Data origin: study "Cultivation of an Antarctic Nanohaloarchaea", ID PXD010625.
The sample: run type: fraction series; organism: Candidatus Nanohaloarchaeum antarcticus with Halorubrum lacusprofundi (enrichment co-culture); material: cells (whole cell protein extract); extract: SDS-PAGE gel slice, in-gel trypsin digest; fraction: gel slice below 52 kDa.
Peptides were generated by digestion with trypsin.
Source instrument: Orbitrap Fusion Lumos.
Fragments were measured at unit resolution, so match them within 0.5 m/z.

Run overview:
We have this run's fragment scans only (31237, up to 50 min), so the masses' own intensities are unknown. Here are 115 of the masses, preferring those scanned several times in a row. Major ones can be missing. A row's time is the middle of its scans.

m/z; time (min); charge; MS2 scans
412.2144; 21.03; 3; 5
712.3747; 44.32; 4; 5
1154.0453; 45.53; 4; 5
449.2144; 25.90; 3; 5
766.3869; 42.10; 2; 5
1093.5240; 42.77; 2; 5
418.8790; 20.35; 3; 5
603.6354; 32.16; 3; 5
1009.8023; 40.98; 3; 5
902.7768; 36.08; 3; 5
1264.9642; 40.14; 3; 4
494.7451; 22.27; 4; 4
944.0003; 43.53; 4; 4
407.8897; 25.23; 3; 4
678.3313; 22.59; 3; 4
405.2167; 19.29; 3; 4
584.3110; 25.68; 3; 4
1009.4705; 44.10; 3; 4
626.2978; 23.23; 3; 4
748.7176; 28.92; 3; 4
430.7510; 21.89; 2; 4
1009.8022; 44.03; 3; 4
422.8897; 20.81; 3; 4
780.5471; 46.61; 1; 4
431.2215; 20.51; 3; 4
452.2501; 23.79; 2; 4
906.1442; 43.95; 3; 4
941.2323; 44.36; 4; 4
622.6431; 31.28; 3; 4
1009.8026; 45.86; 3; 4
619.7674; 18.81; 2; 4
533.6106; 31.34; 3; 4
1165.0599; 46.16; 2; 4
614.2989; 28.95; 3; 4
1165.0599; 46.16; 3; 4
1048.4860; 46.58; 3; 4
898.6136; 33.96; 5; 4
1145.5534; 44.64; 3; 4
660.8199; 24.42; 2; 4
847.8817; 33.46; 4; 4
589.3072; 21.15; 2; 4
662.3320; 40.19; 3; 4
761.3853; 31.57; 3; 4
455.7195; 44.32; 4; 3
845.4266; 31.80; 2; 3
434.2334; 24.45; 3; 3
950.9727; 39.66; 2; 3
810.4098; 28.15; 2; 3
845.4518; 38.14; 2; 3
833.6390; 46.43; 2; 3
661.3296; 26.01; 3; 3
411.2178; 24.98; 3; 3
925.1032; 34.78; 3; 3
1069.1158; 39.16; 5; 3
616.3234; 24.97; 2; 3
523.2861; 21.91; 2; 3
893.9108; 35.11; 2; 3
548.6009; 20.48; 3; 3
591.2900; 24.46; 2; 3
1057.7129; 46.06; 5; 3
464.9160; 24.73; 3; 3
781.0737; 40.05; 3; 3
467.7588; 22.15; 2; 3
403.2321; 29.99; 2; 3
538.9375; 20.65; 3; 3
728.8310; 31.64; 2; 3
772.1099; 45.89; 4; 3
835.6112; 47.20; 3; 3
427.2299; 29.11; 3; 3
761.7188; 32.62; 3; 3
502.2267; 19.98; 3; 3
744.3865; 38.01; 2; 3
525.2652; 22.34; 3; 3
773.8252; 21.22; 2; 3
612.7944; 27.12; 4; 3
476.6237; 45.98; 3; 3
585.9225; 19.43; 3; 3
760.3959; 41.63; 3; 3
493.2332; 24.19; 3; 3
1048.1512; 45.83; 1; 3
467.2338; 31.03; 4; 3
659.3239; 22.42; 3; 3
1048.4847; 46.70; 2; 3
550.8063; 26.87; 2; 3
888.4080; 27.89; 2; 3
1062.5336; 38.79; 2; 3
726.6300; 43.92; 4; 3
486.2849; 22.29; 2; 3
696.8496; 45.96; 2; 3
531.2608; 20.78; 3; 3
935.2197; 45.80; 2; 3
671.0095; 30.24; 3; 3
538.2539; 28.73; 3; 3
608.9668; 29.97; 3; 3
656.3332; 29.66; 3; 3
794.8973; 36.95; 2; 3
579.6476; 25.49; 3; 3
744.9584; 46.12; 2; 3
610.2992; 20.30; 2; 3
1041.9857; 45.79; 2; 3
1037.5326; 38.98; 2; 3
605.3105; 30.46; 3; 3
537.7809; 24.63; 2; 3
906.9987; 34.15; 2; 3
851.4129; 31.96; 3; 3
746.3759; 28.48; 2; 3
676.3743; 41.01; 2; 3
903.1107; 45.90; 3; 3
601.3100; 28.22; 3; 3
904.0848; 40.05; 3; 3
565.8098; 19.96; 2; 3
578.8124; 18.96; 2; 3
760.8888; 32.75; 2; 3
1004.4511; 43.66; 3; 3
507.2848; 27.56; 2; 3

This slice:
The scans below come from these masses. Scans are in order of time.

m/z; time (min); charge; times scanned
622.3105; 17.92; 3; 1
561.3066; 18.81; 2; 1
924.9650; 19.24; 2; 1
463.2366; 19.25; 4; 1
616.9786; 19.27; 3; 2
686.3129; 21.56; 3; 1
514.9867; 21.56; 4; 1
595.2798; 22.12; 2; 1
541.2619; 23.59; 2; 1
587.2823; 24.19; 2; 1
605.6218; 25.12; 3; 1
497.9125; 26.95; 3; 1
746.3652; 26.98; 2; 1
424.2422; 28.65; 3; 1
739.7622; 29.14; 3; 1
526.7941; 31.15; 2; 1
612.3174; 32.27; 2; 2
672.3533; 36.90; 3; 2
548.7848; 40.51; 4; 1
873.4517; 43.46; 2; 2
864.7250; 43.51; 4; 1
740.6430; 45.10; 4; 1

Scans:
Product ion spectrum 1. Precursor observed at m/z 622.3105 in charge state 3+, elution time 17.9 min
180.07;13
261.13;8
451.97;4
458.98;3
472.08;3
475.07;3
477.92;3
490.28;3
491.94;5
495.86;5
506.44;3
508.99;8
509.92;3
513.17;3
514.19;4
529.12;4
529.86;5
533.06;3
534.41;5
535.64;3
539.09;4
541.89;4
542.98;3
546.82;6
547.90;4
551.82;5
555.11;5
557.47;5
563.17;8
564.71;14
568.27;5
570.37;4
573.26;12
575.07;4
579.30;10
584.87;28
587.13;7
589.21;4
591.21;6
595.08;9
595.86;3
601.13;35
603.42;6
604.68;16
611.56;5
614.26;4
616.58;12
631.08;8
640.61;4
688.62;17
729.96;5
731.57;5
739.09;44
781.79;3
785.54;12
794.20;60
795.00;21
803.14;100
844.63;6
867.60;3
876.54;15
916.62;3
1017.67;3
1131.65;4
Assigned peaks: 603.42 [y5]; 731.57 [y6 +K]; 916.62 [y8 +GK]; 458.98 [y8++]; 1017.67 [y9 +T]; 1131.65 [y10 +N]; 631.08 [y11++ +E]; 688.62 [y12++ +D]; 739.09 [y13++ +T]; 803.14 [y14++ +Q]; 876.54 [y15++ +M(ox)]; 584.87 [y15+++]; 261.13 [b2 +LM(ox)]; 490.28 [b4 +QT]; 564.71 [b15+++]; 616.58 [prec-H2O+++]
Shortlist:
* LM(ox)QTDENTGKKQQATR [confident]

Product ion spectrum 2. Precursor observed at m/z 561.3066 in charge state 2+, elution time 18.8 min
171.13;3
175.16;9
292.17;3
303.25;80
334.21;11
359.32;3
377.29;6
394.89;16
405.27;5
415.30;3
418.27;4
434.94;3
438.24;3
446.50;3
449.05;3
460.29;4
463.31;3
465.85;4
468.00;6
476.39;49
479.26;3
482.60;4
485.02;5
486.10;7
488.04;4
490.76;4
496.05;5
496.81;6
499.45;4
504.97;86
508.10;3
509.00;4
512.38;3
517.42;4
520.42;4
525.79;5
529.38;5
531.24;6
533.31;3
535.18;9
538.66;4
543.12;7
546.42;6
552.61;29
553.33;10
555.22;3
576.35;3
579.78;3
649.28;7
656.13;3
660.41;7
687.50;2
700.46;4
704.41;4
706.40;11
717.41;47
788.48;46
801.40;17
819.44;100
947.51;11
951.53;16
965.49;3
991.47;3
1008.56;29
Assigned peaks: 175.16 [y1 +R]; 303.25 [y2 +K]; 418.27 [y3 +D]; 546.42 [y4 +K]; 660.41 [y5 +N]; 717.41 [y6 +G]; 788.48 [y7 +A]; 394.89 [y7++]; 951.53 [y8 +Y]; 476.39 [y8++]; 1008.56 [y9 +G]; 504.97 [y9++]; 171.13 [b2 +IG]; 334.21 [b3 +Y]; 405.27 [b4 +A]; 576.35 [b6 +GN]; 704.41 [b7 +K]; 819.44 [b8 +D]; 947.51 [b9 +K]; 529.38 [y4-NH3]; 700.46 [y6-NH3]; 801.40 [b8-H2O]; 377.29 [a4]; 552.61 [prec-H2O++]
Shortlist:
* IGYAGNKDKR [confident]

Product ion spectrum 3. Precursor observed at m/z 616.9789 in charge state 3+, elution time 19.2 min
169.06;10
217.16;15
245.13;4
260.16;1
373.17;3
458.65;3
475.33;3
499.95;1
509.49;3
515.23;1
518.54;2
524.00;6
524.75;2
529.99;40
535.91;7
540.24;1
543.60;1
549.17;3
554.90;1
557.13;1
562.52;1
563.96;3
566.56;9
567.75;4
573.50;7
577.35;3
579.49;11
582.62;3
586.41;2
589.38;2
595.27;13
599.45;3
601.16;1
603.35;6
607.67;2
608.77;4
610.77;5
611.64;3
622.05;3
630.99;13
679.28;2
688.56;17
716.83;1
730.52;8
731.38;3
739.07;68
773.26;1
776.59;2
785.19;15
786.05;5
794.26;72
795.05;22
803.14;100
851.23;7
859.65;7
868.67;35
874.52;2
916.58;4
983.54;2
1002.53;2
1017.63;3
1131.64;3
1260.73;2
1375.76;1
Compared with scan 1, this peptide measures about 15.99 Da lighter. Recurring here: that scan's y5, y8, y9, y10, y11++, y12++, y13++ and y14++. Shifted by that mass, divided by the ion's charge: that scan's b2 to 245.13, y15++ to 868.67, y15+++ to 579.49.
Assigned peaks: 475.33 [y4]; 603.35 [y5 +Q]; 916.58 [y8 +GKK]; 1017.63 [y9 +T]; 509.49 [y9++]; 1131.64 [y10 +N]; 566.56 [y10++]; 1260.73 [y11 +E]; 630.99 [y11++]; 1375.76 [y12 +D]; 688.56 [y12++]; 739.07 [y13++ +T]; 803.14 [y14++ +Q]; 535.91 [y14+++]; 868.67 [y15++ +M]; 579.49 [y15+++]; 245.13 [b2 +LM]; 373.17 [b3 +Q]; 589.38 [b5 +TD]; 622.05 [y11-H2O++]; 217.16 [a2]; 529.99 [y14-H2O+++ or y14-NH3+++]
Shortlist:
* LMQTDENTGKKQQATR [confident]

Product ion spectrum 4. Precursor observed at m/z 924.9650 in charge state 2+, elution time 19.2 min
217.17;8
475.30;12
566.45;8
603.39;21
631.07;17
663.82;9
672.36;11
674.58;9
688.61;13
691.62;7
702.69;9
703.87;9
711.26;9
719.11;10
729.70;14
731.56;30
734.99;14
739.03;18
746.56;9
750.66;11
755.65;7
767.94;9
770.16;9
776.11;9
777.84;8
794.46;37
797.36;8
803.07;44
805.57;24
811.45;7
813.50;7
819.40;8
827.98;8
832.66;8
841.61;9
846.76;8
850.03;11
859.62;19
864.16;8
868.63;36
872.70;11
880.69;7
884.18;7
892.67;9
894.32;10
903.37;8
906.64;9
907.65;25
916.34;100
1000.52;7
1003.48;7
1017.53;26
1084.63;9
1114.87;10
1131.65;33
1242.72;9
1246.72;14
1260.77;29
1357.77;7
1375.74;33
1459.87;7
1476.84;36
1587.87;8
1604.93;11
Same neutral mass as scan 3, in a different charge state and at about the same time. The peaks in common include that scan's y10++, y11, y11++, y12, y12++, y13++, y14++ and y15++.
Assigned peaks: 475.30 [y4]; 603.39 [y5 +Q]; 731.56 [y6 +K]; 859.62 [y7 +K]; 1017.53 [y9 +TG]; 1131.65 [y10 +N]; 566.45 [y10++]; 1260.77 [y11 +E]; 631.07 [y11++]; 1375.74 [y12 +D]; 688.61 [y12++]; 1476.84 [y13 +T]; 739.03 [y13++]; 1604.93 [y14 +Q]; 803.07 [y14++]; 868.63 [y15++ +M]; 1246.72 [b11]; 841.61 [y7-H2O]; 1000.52 [y9-NH3]; 1242.72 [y11-H2O]; 1459.87 [y13-NH3]; 1587.87 [y14-NH3]; 217.17 [a2]; 916.34 [prec-H2O++]
Shortlist:
* LMQTDENTGKKQQATR [confident]

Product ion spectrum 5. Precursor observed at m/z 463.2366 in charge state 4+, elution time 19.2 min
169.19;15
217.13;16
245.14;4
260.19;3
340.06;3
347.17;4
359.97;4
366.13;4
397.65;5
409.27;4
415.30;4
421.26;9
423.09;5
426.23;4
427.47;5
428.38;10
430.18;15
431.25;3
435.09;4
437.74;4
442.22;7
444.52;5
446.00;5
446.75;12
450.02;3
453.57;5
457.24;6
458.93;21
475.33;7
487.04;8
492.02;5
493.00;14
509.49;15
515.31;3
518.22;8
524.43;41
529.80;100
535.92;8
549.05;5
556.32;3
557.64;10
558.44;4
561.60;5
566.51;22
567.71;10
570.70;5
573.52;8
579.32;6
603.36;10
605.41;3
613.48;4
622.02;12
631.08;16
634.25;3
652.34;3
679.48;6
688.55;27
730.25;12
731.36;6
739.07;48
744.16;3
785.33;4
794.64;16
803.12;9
Assigned peaks: 347.17 [y3 +ATR]; 475.33 [y4 +Q]; 603.36 [y5 +Q]; 430.18 [y7++ +KK]; 509.49 [y9++ +TG]; 566.51 [y10++ +N]; 631.08 [y11++ +E]; 688.55 [y12++ +D]; 739.07 [y13++ +T]; 493.00 [y13+++]; 803.12 [y14++ +Q]; 535.92 [y14+++]; 245.14 [b2 +LM]; 622.02 [y11-H2O++]; 529.80 [y14-H2O+++]; 217.13 [a2]; 421.26 [y11+++ or y7-H2O++]
Shortlist:
* LMQTDENTGKKQQATR as its M+1 isotope [confident]

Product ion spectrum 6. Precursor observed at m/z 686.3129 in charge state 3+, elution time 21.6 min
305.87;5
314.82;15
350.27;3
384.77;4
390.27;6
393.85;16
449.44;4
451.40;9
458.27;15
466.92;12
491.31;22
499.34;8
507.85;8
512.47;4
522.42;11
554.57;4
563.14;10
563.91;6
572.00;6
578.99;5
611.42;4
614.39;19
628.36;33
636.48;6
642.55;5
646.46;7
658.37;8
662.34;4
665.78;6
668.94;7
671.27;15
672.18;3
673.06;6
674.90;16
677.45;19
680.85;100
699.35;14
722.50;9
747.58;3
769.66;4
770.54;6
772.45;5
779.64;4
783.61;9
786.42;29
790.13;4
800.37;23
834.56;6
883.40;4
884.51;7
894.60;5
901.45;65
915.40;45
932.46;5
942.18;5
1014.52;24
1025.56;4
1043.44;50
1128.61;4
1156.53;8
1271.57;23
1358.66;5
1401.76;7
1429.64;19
Assigned peaks: 390.27 [y3 +TNR]; 491.31 [y4 +T]; 628.36 [y5 +H]; 314.82 [y5++]; 699.35 [y6 +A]; 350.27 [y6++]; 786.42 [y7 +S]; 393.85 [y7++]; 901.45 [y8 +D]; 451.40 [y8++]; 1014.52 [y9 +L]; 507.85 [y9++]; 572.00 [y10++ +Q]; 722.50 [y13++ +GED]; 894.60 [y16++ +NDD]; 499.34 [b4]; 614.39 [b5 +D]; 800.37 [b7 +GE]; 915.40 [b8 +D]; 458.27 [b8++]; 1043.44 [b9 +Q]; 522.42 [b9++]; 1156.53 [b10 +L]; 578.99 [b10++]; 1271.57 [b11 +D]; 636.48 [b11++]; 1358.66 [b12 +S]; 1429.64 [b13 +A]; 834.56 [b15++ +HT]; 942.18 [b17++ +TN]; 883.40 [y8-H2O]
Shortlist:
* LRNDDGEDQLDSAHTTNR [confident]

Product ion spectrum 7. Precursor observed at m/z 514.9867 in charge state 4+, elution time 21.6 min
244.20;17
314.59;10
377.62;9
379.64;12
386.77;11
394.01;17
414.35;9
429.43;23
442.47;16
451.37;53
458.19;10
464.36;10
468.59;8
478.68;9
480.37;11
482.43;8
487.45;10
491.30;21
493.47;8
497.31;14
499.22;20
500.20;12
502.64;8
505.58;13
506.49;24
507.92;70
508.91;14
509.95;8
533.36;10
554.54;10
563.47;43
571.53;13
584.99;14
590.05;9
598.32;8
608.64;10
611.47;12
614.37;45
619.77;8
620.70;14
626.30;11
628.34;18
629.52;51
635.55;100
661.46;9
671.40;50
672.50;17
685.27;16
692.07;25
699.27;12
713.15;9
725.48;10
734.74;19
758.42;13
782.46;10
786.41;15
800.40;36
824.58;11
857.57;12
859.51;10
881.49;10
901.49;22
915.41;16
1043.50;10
The same neutral mass as scan 6, in a different charge state and at about the same time. Recurring here: that scan's b9, y4, y5, y6, y7, y8, y8++ and y9++.
Assigned peaks: 491.30 [y4]; 628.34 [y5 +H]; 699.27 [y6 +A]; 786.41 [y7 +S]; 901.49 [y8 +D]; 451.37 [y8++]; 507.92 [y9++ +L]; 629.52 [y11++ +DQ]; 499.22 [b4]; 614.37 [b5 +D]; 671.40 [b6 +G]; 800.40 [b7 +E]; 915.41 [b8 +D]; 458.19 [b8++]; 1043.50 [b9 +Q]; 672.50 [b6 isotope]
Shortlist:
* LRNDDGEDQLDSAHTTNR [confident]

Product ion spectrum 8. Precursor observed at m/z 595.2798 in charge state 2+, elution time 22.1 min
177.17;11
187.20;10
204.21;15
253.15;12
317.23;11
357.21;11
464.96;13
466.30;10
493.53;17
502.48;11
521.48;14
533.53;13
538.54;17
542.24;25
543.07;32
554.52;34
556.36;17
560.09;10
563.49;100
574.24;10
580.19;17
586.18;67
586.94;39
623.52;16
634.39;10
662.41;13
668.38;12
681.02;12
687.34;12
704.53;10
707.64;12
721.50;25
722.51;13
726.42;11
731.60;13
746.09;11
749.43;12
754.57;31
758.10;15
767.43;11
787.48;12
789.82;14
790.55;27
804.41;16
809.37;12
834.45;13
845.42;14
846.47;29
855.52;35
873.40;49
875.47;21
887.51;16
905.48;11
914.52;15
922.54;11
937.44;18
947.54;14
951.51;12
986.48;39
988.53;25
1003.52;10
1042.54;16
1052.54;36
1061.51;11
Assigned peaks: 204.21 [y2 +GK]; 317.23 [y3 +I]; 634.39 [y6 +STE]; 790.55 [y8 +GV]; 937.44 [y9 +M(ox)]; 1052.54 [y10 +D]; 253.15 [b2 +HD]; 556.36 [b5 +M(ox)GV]; 873.40 [b8 +STE]; 986.48 [b9 +I]; 187.20 [y2-NH3]; 726.42 [b7-H2O]; 845.42 [a8]; 586.18 [prec-H2O++]
Shortlist:
* HDM(ox)GVSTEIGK [confident]

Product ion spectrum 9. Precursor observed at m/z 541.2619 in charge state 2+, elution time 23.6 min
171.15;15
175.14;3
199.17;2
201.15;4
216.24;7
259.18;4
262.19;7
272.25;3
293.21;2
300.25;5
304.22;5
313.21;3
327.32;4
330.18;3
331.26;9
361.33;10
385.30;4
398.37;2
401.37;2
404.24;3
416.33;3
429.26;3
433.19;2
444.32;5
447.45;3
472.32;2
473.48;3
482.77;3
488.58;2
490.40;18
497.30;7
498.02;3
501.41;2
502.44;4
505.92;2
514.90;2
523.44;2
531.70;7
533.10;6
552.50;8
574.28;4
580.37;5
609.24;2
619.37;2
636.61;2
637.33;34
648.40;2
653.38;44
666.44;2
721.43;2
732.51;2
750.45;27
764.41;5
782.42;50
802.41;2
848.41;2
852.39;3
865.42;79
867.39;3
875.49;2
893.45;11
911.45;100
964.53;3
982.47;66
Assigned peaks: 175.14 [y1 +R]; 262.19 [y2 +S]; 361.33 [y3 +V]; 490.40 [y4 +E]; 653.38 [y5 +Y]; 782.42 [y6 +E]; 911.45 [y7 +E]; 982.47 [y8 +A]; 171.15 [b2 +VA]; 300.25 [b3 +E]; 429.26 [b4 +E]; 721.43 [b6 +YE]; 472.32 [y4-H2O]; 764.41 [y6-H2O]; 893.45 [y7-H2O]; 964.53 [y8-H2O]; 574.28 [b5-H2O]; 802.41 [b7-H2O]; 272.25 [a3]
Shortlist:
* VAEEYEVSR [confident]

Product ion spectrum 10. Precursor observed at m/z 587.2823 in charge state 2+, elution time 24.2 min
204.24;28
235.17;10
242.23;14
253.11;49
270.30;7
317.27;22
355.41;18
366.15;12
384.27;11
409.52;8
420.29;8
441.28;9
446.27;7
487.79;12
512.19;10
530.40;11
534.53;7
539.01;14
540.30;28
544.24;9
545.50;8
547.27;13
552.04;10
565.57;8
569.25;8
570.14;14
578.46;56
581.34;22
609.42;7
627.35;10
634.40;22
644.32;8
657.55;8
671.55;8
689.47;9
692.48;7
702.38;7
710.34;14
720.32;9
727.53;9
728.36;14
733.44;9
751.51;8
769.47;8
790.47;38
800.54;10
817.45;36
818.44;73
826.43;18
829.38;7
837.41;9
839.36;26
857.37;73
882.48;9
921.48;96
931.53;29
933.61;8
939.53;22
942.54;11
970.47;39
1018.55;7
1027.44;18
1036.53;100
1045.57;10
Compared with scan 8, this peptide measures about 16.00 Da lighter. Shared peaks include scan 8's b2, y2, y3, y6 and y8. Moved by the same mass: that scan's b5 to 540.30, b8 to 857.37, b9 to 970.47, y9 to 921.48, y10 to 1036.53.
Assigned peaks: 204.24 [y2 +GK]; 317.27 [y3 +I]; 446.27 [y4 +E]; 547.27 [y5 +T]; 634.40 [y6 +S]; 733.44 [y7 +V]; 790.47 [y8 +G]; 921.48 [y9 +M]; 1036.53 [y10 +D]; 253.11 [b2 +HD]; 384.27 [b3 +M]; 441.28 [b4 +G]; 540.30 [b5 +V]; 627.35 [b6 +S]; 728.36 [b7 +T]; 857.37 [b8 +E]; 970.47 [b9 +I]; 1027.44 [b10 +G]; 1018.55 [y10-H2O]; 235.17 [b2-H2O]; 366.15 [b3-H2O]; 609.42 [b6-H2O]; 710.34 [b7-H2O]; 839.36 [b8-H2O]; 829.38 [a8]; 578.46 [prec-H2O++]
Shortlist:
* HDMGVSTEIGK [confident]

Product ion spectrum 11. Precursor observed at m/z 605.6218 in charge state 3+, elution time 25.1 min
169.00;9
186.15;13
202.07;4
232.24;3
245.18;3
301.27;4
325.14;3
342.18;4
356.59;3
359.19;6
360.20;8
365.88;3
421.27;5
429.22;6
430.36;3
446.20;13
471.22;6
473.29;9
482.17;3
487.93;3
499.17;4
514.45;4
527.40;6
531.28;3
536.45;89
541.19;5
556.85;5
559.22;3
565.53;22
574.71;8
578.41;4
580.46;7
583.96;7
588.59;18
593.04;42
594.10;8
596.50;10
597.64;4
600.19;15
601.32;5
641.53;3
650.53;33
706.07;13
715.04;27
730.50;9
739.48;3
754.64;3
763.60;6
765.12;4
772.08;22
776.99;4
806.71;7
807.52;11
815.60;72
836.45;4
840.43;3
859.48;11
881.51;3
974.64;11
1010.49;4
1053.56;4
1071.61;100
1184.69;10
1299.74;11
Assigned peaks: 232.24 [y2 +GR]; 360.20 [y3 +Q]; 473.29 [y4 +L]; 301.27 [y5++ +K]; 730.50 [y6 +E]; 365.88 [y6++]; 859.48 [y7 +E]; 974.64 [y8 +D]; 487.93 [y8++]; 1071.61 [y9 +P]; 536.45 [y9++]; 1184.69 [y10 +L]; 593.04 [y10++]; 1299.74 [y11 +D]; 650.53 [y11++]; 715.04 [y12++ +E]; 772.08 [y13++ +N]; 815.60 [y14++ +S]; 186.15 [b2 +GQ]; 342.18 [y3-H2O]; 1053.56 [y9-H2O]; 527.40 [y9-H2O++]; 583.96 [y10-H2O++]; 706.07 [y12-H2O++]; 499.17 [b5-NH3]; 245.18 [a3]; 359.19 [a4]
Shortlist:
* GQSNEDLPDEEKLQGR [confident]

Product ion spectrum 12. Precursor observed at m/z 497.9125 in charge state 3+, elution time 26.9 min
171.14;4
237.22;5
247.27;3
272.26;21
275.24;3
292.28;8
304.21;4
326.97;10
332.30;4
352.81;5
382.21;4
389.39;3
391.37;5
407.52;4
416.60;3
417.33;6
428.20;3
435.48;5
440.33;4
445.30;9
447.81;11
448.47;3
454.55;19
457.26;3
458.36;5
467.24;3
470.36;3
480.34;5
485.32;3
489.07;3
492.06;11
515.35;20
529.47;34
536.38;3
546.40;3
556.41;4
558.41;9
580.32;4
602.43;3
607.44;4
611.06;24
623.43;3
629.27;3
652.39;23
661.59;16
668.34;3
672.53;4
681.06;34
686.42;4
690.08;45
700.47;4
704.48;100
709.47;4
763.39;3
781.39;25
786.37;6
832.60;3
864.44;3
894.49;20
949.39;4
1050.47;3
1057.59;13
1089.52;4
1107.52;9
Assigned peaks: 458.36 [y4]; 515.35 [y5 +G]; 652.39 [y6 +H]; 326.97 [y6++]; 781.39 [y7 +E]; 391.37 [y7++]; 894.49 [y8 +L]; 447.81 [y8++]; 1057.59 [y9 +Y]; 529.47 [y9++]; 661.59 [y11++ +TY]; 690.08 [y12++ +G]; 171.14 [b2 +LG]; 546.40 [b10++]; 440.33 [y4-H2O]; 763.39 [y7-H2O]; 681.06 [y12-H2O++]; 417.33 [b4-H2O]; 580.32 [b5-H2O]; 272.26 [y2 or b3]; 611.06 [y10++ or b11++]; 492.06 [prec-H2O+++]
Shortlist:
* LGTYYLEHGGEPR [confident]

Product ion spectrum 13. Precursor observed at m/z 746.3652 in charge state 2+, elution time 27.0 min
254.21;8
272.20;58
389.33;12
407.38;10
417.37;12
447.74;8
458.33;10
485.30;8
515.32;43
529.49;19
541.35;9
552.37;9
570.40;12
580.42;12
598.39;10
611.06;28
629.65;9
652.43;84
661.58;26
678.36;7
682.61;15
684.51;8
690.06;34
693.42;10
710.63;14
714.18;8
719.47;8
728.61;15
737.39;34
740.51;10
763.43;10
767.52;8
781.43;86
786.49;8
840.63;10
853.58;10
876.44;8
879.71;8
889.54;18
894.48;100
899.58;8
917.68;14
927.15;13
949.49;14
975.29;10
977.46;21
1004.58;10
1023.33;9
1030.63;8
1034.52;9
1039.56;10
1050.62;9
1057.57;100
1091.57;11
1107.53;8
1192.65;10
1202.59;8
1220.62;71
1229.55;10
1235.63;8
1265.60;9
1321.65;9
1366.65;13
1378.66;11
The same neutral mass as scan 12, in a different charge state and at about the same time. Shared peaks include that scan's y6, y7, y8, y8++, y9, y9++, y11++ and y12++.
Assigned peaks: 458.33 [y4]; 515.32 [y5 +G]; 652.43 [y6 +H]; 781.43 [y7 +E]; 894.48 [y8 +L]; 447.74 [y8++]; 1057.57 [y9 +Y]; 529.49 [y9++]; 1220.62 [y10 +Y]; 1321.65 [y11 +T]; 661.58 [y11++]; 1378.66 [y12 +G]; 690.06 [y12++]; 598.39 [b5]; 977.46 [b8 +LEH]; 1034.52 [b9 +G]; 1091.57 [b10 +G]; 763.43 [y7-H2O]; 876.44 [y8-H2O]; 1039.56 [y9-H2O]; 580.42 [b5-H2O]; 693.42 [b6-H2O]; 570.40 [a5]; 949.49 [a8]; 1192.65 [a11]; 254.21 [b3-H2O or y2-H2O]; 272.20 [y2 or b3]; 611.06 [y10++ or b11++]; 1202.59 [b11-H2O or y10-H2O]; 737.39 [prec-H2O++]
Shortlist:
* LGTYYLEHGGEPR [confident]

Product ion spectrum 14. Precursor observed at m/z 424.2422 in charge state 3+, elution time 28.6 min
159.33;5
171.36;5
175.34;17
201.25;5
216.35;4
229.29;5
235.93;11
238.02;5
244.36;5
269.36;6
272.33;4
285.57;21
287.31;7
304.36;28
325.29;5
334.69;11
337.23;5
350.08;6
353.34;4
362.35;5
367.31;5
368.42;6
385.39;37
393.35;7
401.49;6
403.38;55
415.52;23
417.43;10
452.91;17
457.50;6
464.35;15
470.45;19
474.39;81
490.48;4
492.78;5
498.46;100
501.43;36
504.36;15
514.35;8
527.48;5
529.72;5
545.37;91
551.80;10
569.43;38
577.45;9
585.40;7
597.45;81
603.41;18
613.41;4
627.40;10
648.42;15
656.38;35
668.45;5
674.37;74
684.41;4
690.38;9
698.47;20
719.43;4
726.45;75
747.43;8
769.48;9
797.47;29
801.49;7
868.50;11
Assigned peaks: 175.34 [y1 +R]; 304.36 [y2 +E]; 403.38 [y3 +V]; 474.39 [y4 +A]; 545.37 [y5 +A]; 674.37 [y6 +E]; 501.43 [y9++ +DLV]; 385.39 [b3 +IRD]; 498.46 [b4 +L]; 597.45 [b5 +V]; 726.45 [b6 +E]; 797.47 [b7 +A]; 868.50 [b8 +A]; 287.31 [y2-NH3]; 367.31 [b3-H2O]; 470.45 [a4]
Shortlist:
* IRDLVEAAVER [confident]

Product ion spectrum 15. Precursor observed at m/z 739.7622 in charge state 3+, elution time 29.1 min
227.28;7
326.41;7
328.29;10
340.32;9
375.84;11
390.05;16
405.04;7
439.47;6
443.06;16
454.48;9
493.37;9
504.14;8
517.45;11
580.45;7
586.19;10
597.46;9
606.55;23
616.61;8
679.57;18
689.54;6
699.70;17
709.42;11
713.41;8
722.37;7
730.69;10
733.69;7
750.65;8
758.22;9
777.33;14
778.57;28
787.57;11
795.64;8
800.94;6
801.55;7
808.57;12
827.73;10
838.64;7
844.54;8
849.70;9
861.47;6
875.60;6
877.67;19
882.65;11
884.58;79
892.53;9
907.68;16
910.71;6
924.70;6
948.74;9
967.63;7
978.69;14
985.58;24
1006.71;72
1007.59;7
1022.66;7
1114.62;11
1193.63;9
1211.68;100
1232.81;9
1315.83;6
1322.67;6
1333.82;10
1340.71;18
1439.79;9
Assigned peaks: 517.45 [y5]; 787.57 [y8 +GNV]; 884.58 [y9 +P]; 443.06 [y9++]; 985.58 [y10 +T]; 493.37 [y10++]; 1114.62 [y11 +E]; 1211.68 [y12 +P]; 606.55 [y12++]; 1340.71 [y13 +E]; 1439.79 [y14 +V]; 580.45 [b5]; 679.57 [b6 +V]; 340.32 [b6++]; 778.57 [b7 +V]; 390.05 [b7++]; 877.67 [b8 +V]; 439.47 [b8++]; 1006.71 [b9 +E]; 504.14 [b9++]; 1232.81 [b11 +PE]; 1333.82 [b12 +T]; 801.55 [b15++ +PGN]; 713.41 [y7-NH3]; 597.46 [y12-H2O++]; 1322.67 [y13-H2O]; 1315.83 [b12-H2O]; 750.65 [a7]; 849.70 [a8]; 978.69 [a9]; 1007.59 [b9 isotope]
Shortlist:
* RKPVVVVVEPETPGNVGTIAR [confident]

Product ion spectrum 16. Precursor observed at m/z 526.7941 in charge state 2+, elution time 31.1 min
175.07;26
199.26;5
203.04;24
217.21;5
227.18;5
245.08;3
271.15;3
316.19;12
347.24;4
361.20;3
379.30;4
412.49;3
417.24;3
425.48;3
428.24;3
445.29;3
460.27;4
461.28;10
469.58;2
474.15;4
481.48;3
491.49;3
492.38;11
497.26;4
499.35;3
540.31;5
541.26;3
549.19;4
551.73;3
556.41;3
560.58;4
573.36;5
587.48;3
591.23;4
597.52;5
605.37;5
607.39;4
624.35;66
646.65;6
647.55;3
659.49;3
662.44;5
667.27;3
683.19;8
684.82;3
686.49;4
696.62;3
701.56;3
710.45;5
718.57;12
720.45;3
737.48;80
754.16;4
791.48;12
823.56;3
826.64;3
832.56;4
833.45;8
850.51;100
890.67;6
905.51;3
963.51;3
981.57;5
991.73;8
Assigned peaks: 347.24 [y3 +TVK]; 461.28 [y4 +N]; 624.35 [y5 +Y]; 737.48 [y6 +L]; 850.51 [y7 +L]; 981.57 [y8 +M]; 203.04 [b2 +AM]; 316.19 [b3 +L]; 607.39 [y5-NH3]; 720.45 [y6-NH3]; 832.56 [y7-H2O]; 833.45 [y7-NH3]; 963.51 [y8-H2O]; 175.07 [a2]
Shortlist:
* AMLLYNTVK [confident]

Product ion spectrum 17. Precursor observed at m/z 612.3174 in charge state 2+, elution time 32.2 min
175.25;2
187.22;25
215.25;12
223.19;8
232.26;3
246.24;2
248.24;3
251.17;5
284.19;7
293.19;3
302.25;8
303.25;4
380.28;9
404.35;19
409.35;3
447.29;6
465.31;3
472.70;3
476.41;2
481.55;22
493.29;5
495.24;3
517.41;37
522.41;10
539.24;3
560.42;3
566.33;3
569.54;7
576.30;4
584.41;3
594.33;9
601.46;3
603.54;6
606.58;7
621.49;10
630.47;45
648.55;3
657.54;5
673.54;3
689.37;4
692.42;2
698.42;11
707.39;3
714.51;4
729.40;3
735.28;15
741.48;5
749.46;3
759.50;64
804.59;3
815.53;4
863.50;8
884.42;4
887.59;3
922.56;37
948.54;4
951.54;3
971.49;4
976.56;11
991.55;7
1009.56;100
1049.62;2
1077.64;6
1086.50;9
Assigned peaks: 175.25 [y1 +R]; 232.26 [y2 +G]; 303.25 [y3 +A]; 404.35 [y4 +T]; 517.41 [y5 +I]; 630.47 [y6 +I]; 759.50 [y7 +E]; 380.28 [y7++]; 922.56 [y8 +Y]; 1009.56 [y9 +S]; 215.25 [b2 +DV]; 302.25 [b3 +S]; 465.31 [b4 +Y]; 594.33 [b5 +E]; 707.39 [b6 +I]; 1049.62 [b10]; 741.48 [y7-H2O]; 991.55 [y9-H2O]; 284.19 [b3-H2O]; 447.29 [b4-H2O]; 576.30 [b5-H2O]; 689.37 [b6-H2O]; 187.22 [a2]; 566.33 [a5]
Shortlist:
* DVSYEIITAGR [confident]

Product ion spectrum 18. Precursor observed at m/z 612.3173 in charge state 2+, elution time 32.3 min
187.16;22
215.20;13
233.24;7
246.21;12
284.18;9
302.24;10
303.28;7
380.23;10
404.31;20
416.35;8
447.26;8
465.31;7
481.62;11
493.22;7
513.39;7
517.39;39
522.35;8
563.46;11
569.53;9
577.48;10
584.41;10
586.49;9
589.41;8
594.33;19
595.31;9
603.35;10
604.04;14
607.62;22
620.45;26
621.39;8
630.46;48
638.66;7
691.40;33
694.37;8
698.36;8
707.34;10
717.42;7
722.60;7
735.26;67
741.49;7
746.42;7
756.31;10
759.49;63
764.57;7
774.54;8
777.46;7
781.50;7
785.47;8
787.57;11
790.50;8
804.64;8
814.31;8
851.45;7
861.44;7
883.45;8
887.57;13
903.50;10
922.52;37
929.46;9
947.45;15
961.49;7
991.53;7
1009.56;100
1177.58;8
The same precursor as scan 17 and at about the same time. Shared peaks include that scan's y3, y4, y5, y6, y7, y7++, y8 and y9.
Assigned peaks: 303.28 [y3 +AGR]; 404.31 [y4 +T]; 517.39 [y5 +I]; 630.46 [y6 +I]; 759.49 [y7 +E]; 380.23 [y7++]; 922.52 [y8 +Y]; 1009.56 [y9 +S]; 215.20 [b2 +DV]; 302.24 [b3 +S]; 465.31 [b4 +Y]; 594.33 [b5 +E]; 707.34 [b6 +I]; 741.49 [y7-H2O]; 991.53 [y9-H2O]; 284.18 [b3-H2O]; 447.26 [b4-H2O]; 903.50 [b8-H2O]; 187.16 [a2]; 603.35 [prec-H2O++]; 595.31 [b5 isotope]
Shortlist:
* DVSYEIITAGR [confident]

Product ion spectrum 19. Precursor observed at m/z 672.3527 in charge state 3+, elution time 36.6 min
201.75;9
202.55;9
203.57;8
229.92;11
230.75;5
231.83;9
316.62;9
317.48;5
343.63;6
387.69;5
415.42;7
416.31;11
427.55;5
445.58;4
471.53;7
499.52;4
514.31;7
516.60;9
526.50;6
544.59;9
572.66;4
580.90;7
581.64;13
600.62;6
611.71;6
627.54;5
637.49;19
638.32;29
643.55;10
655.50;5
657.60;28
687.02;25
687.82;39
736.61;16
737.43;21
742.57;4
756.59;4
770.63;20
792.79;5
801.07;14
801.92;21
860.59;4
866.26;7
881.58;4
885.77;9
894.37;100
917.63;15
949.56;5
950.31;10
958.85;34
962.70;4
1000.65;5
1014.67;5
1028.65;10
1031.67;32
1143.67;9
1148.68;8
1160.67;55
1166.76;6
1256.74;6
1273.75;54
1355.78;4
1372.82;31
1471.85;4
Assigned peaks: 471.53 [y4]; 657.60 [y6 +GE]; 770.63 [y7 +L]; 917.63 [y8 +F]; 1031.67 [y9 +N]; 516.60 [y9++]; 1160.67 [y10 +E]; 580.90 [y10++]; 1273.75 [y11 +I]; 637.49 [y11++]; 1372.82 [y12 +V]; 687.02 [y12++]; 1471.85 [y13 +V]; 736.61 [y13++]; 801.07 [y14++ +E]; 894.37 [y16++ +GE]; 958.85 [y17++ +E]; 415.42 [b4]; 742.57 [b7 +EVV]; 1014.67 [y9-NH3]; 1143.67 [y10-NH3]; 1256.74 [y11-NH3]; 1355.78 [y12-NH3]; 949.56 [y17-H2O++]
Shortlist:
* VEGEEVVIENFLGEKAPR [confident]

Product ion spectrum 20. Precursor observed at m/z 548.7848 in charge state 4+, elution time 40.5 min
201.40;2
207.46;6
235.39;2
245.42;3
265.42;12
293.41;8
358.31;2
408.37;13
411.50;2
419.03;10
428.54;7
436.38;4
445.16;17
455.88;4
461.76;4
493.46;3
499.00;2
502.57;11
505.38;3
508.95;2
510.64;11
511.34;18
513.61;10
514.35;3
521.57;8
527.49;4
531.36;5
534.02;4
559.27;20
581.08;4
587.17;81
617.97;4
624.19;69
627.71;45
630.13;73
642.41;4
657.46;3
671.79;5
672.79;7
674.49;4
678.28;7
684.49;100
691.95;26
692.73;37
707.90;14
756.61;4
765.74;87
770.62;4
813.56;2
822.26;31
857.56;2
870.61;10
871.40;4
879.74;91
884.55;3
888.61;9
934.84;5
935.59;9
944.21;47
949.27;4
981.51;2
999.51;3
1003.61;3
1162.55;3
Assigned peaks: 527.49 [y4]; 674.49 [y5 +F]; 888.61 [y7 +TL]; 445.16 [y7++]; 1003.61 [y8 +D]; 502.57 [y8++]; 559.27 [y9++ +I]; 627.71 [y10++ +H]; 691.95 [y11++ +E]; 765.74 [y12++ +F]; 510.64 [y12+++]; 822.26 [y13++ +L]; 879.74 [y14++ +D]; 944.21 [y15++ +E]; 630.13 [y15+++]; 684.49 [y16+++ +Y]; 707.90 [y17+++ +A]; 657.46 [y5-NH3]; 870.61 [y7-H2O or y14-H2O++]
Shortlist:
* AAYEDLFEHIDTLFVPRR [confident]

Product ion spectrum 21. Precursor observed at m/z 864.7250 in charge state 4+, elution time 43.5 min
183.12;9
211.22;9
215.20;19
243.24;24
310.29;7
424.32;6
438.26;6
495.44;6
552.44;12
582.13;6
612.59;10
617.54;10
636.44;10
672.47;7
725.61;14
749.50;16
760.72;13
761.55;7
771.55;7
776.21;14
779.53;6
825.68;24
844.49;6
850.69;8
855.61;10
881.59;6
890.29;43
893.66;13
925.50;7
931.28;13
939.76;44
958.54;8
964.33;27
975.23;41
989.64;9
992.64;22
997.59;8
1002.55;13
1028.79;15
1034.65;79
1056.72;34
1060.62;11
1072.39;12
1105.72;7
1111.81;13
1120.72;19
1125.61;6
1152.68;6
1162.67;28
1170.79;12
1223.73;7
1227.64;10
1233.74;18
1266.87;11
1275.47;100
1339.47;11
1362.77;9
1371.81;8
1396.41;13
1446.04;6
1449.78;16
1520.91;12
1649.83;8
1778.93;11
Assigned peaks: 636.44 [y6]; 749.50 [y7 +I]; 992.64 [y9 +KD]; 1105.72 [y10 +I]; 1162.67 [y11 +G]; 582.13 [y11++]; 1233.74 [y12 +A]; 617.54 [y12++]; 1362.77 [y13 +E]; 1449.78 [y14 +S]; 725.61 [y14++]; 1520.91 [y15 +A]; 1649.83 [y16 +E]; 825.68 [y16++]; 1778.93 [y17 +E]; 890.29 [y17++]; 939.76 [y18++ +V]; 975.23 [y19++ +A]; 1056.72 [y20++ +Y]; 1120.72 [y21++ +Q]; 1275.47 [y24++ +PLV]; 850.69 [y24+++]; 1339.47 [y25++ +K]; 1396.41 [y26++ +N]; 1446.04 [y27++ +V]; 964.33 [y27+++]; 1034.65 [y29+++ +PI]; 243.24 [b2 +EI]; 779.53 [b7]; 1223.73 [b23-H2O++]; 215.20 [a2 or y2-NH3]; 931.28 [y26+++ or y18-NH3++]
Shortlist:
* EILPIVNKPLVQYAVEEASEAGIKDIGFVTGR [confident]

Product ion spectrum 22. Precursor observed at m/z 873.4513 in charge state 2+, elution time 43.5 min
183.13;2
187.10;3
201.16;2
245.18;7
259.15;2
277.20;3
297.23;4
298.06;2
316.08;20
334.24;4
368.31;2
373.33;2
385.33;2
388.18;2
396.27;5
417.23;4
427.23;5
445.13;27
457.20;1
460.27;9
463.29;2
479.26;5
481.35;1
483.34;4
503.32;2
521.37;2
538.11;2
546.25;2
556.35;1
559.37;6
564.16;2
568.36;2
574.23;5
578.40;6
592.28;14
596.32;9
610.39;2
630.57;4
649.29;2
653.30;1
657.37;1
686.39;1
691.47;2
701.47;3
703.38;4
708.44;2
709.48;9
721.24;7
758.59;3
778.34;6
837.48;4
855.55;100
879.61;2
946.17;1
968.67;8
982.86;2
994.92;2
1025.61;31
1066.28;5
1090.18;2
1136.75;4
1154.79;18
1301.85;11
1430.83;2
Assigned peaks: 373.33 [y3 +LLK]; 460.27 [y4 +S]; 559.37 [y5 +V]; 630.57 [y6 +A]; 701.47 [y7 +A]; 758.59 [y8 +G]; 855.55 [y9 +P]; 968.67 [y10 +L]; 1025.61 [y11 +G]; 1154.79 [y12 +E]; 1301.85 [y13 +F]; 316.08 [b3 +(ac)-SAD]; 445.13 [b4 +E]; 592.28 [b5 +F]; 721.24 [b6 +E]; 778.34 [b7 +G]; 837.48 [y9-H2O]; 1136.75 [y12-H2O]; 183.13 [b2-H2O]; 427.23 [b4-H2O]; 574.23 [b5-H2O]; 703.38 [b6-H2O]; 417.23 [a4]
Shortlist:
* (ac)-SADEFEGLPGAAVSLLK [confident]

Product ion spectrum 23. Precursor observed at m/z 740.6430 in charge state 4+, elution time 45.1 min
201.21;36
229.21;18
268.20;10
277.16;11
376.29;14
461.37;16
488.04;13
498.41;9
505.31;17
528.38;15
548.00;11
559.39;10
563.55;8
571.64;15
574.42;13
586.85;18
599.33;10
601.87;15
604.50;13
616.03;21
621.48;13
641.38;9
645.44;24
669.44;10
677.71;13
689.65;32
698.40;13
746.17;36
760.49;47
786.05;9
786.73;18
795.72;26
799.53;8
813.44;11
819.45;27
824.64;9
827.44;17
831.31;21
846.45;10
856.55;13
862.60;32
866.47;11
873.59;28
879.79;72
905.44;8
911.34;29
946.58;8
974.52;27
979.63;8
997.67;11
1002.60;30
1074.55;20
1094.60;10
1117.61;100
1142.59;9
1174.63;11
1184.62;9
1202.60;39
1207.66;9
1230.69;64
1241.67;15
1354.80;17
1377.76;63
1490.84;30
Assigned peaks: 461.37 [y4]; 574.42 [y5 +I]; 645.44 [y6 +A]; 760.49 [y7 +D]; 873.59 [y8 +I]; 1002.60 [y9 +E]; 1117.61 [y10 +D]; 559.39 [y10++]; 1230.69 [y11 +I]; 616.03 [y11++]; 1377.76 [y12 +F]; 689.65 [y12++]; 1490.84 [y13 +L]; 746.17 [y13++]; 795.72 [y14++ +V]; 879.79 [y16++ +PA]; 586.85 [y16+++]; 819.45 [y22+++]; 862.60 [y23+++ +E]; 911.34 [y24+++ +F]; 229.21 [b2 +DL]; 376.29 [b3 +F]; 505.31 [b4 +E]; 1074.55 [b9]; 1202.60 [b10 +Q]; 601.87 [b10++]; 979.63 [b17++]; 813.44 [b7-H2O]; 201.21 [a2]; 1174.63 [a10]; 856.55 [y8-NH3 or b15-H2O++]; 1184.62 [b10-H2O or b21-H2O++]
Shortlist:
* DLFEVARENQPAVLFIDEIDAIASKR [confident]

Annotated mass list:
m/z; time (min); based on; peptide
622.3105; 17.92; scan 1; LM(ox)QTDENTGKKQQATR
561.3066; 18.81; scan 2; IGYAGNKDKR
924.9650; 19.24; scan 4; LMQTDENTGKKQQATR
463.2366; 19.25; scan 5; LMQTDENTGKKQQATR as its M+1 isotope
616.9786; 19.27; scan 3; LMQTDENTGKKQQATR
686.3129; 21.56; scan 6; LRNDDGEDQLDSAHTTNR
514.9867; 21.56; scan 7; LRNDDGEDQLDSAHTTNR
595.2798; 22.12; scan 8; HDM(ox)GVSTEIGK
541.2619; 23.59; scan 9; VAEEYEVSR
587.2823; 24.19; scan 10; HDMGVSTEIGK
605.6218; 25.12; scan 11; GQSNEDLPDEEKLQGR
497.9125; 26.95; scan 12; LGTYYLEHGGEPR
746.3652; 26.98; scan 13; LGTYYLEHGGEPR
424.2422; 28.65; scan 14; IRDLVEAAVER
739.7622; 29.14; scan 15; RKPVVVVVEPETPGNVGTIAR
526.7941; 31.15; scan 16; AMLLYNTVK
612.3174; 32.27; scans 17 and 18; DVSYEIITAGR
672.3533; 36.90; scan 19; VEGEEVVIENFLGEKAPR
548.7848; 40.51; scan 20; AAYEDLFEHIDTLFVPRR
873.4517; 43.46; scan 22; (ac)-SADEFEGLPGAAVSLLK
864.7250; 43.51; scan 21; EILPIVNKPLVQYAVEEASEAGIKDIGFVTGR
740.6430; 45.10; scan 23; DLFEVARENQPAVLFIDEIDAIASKR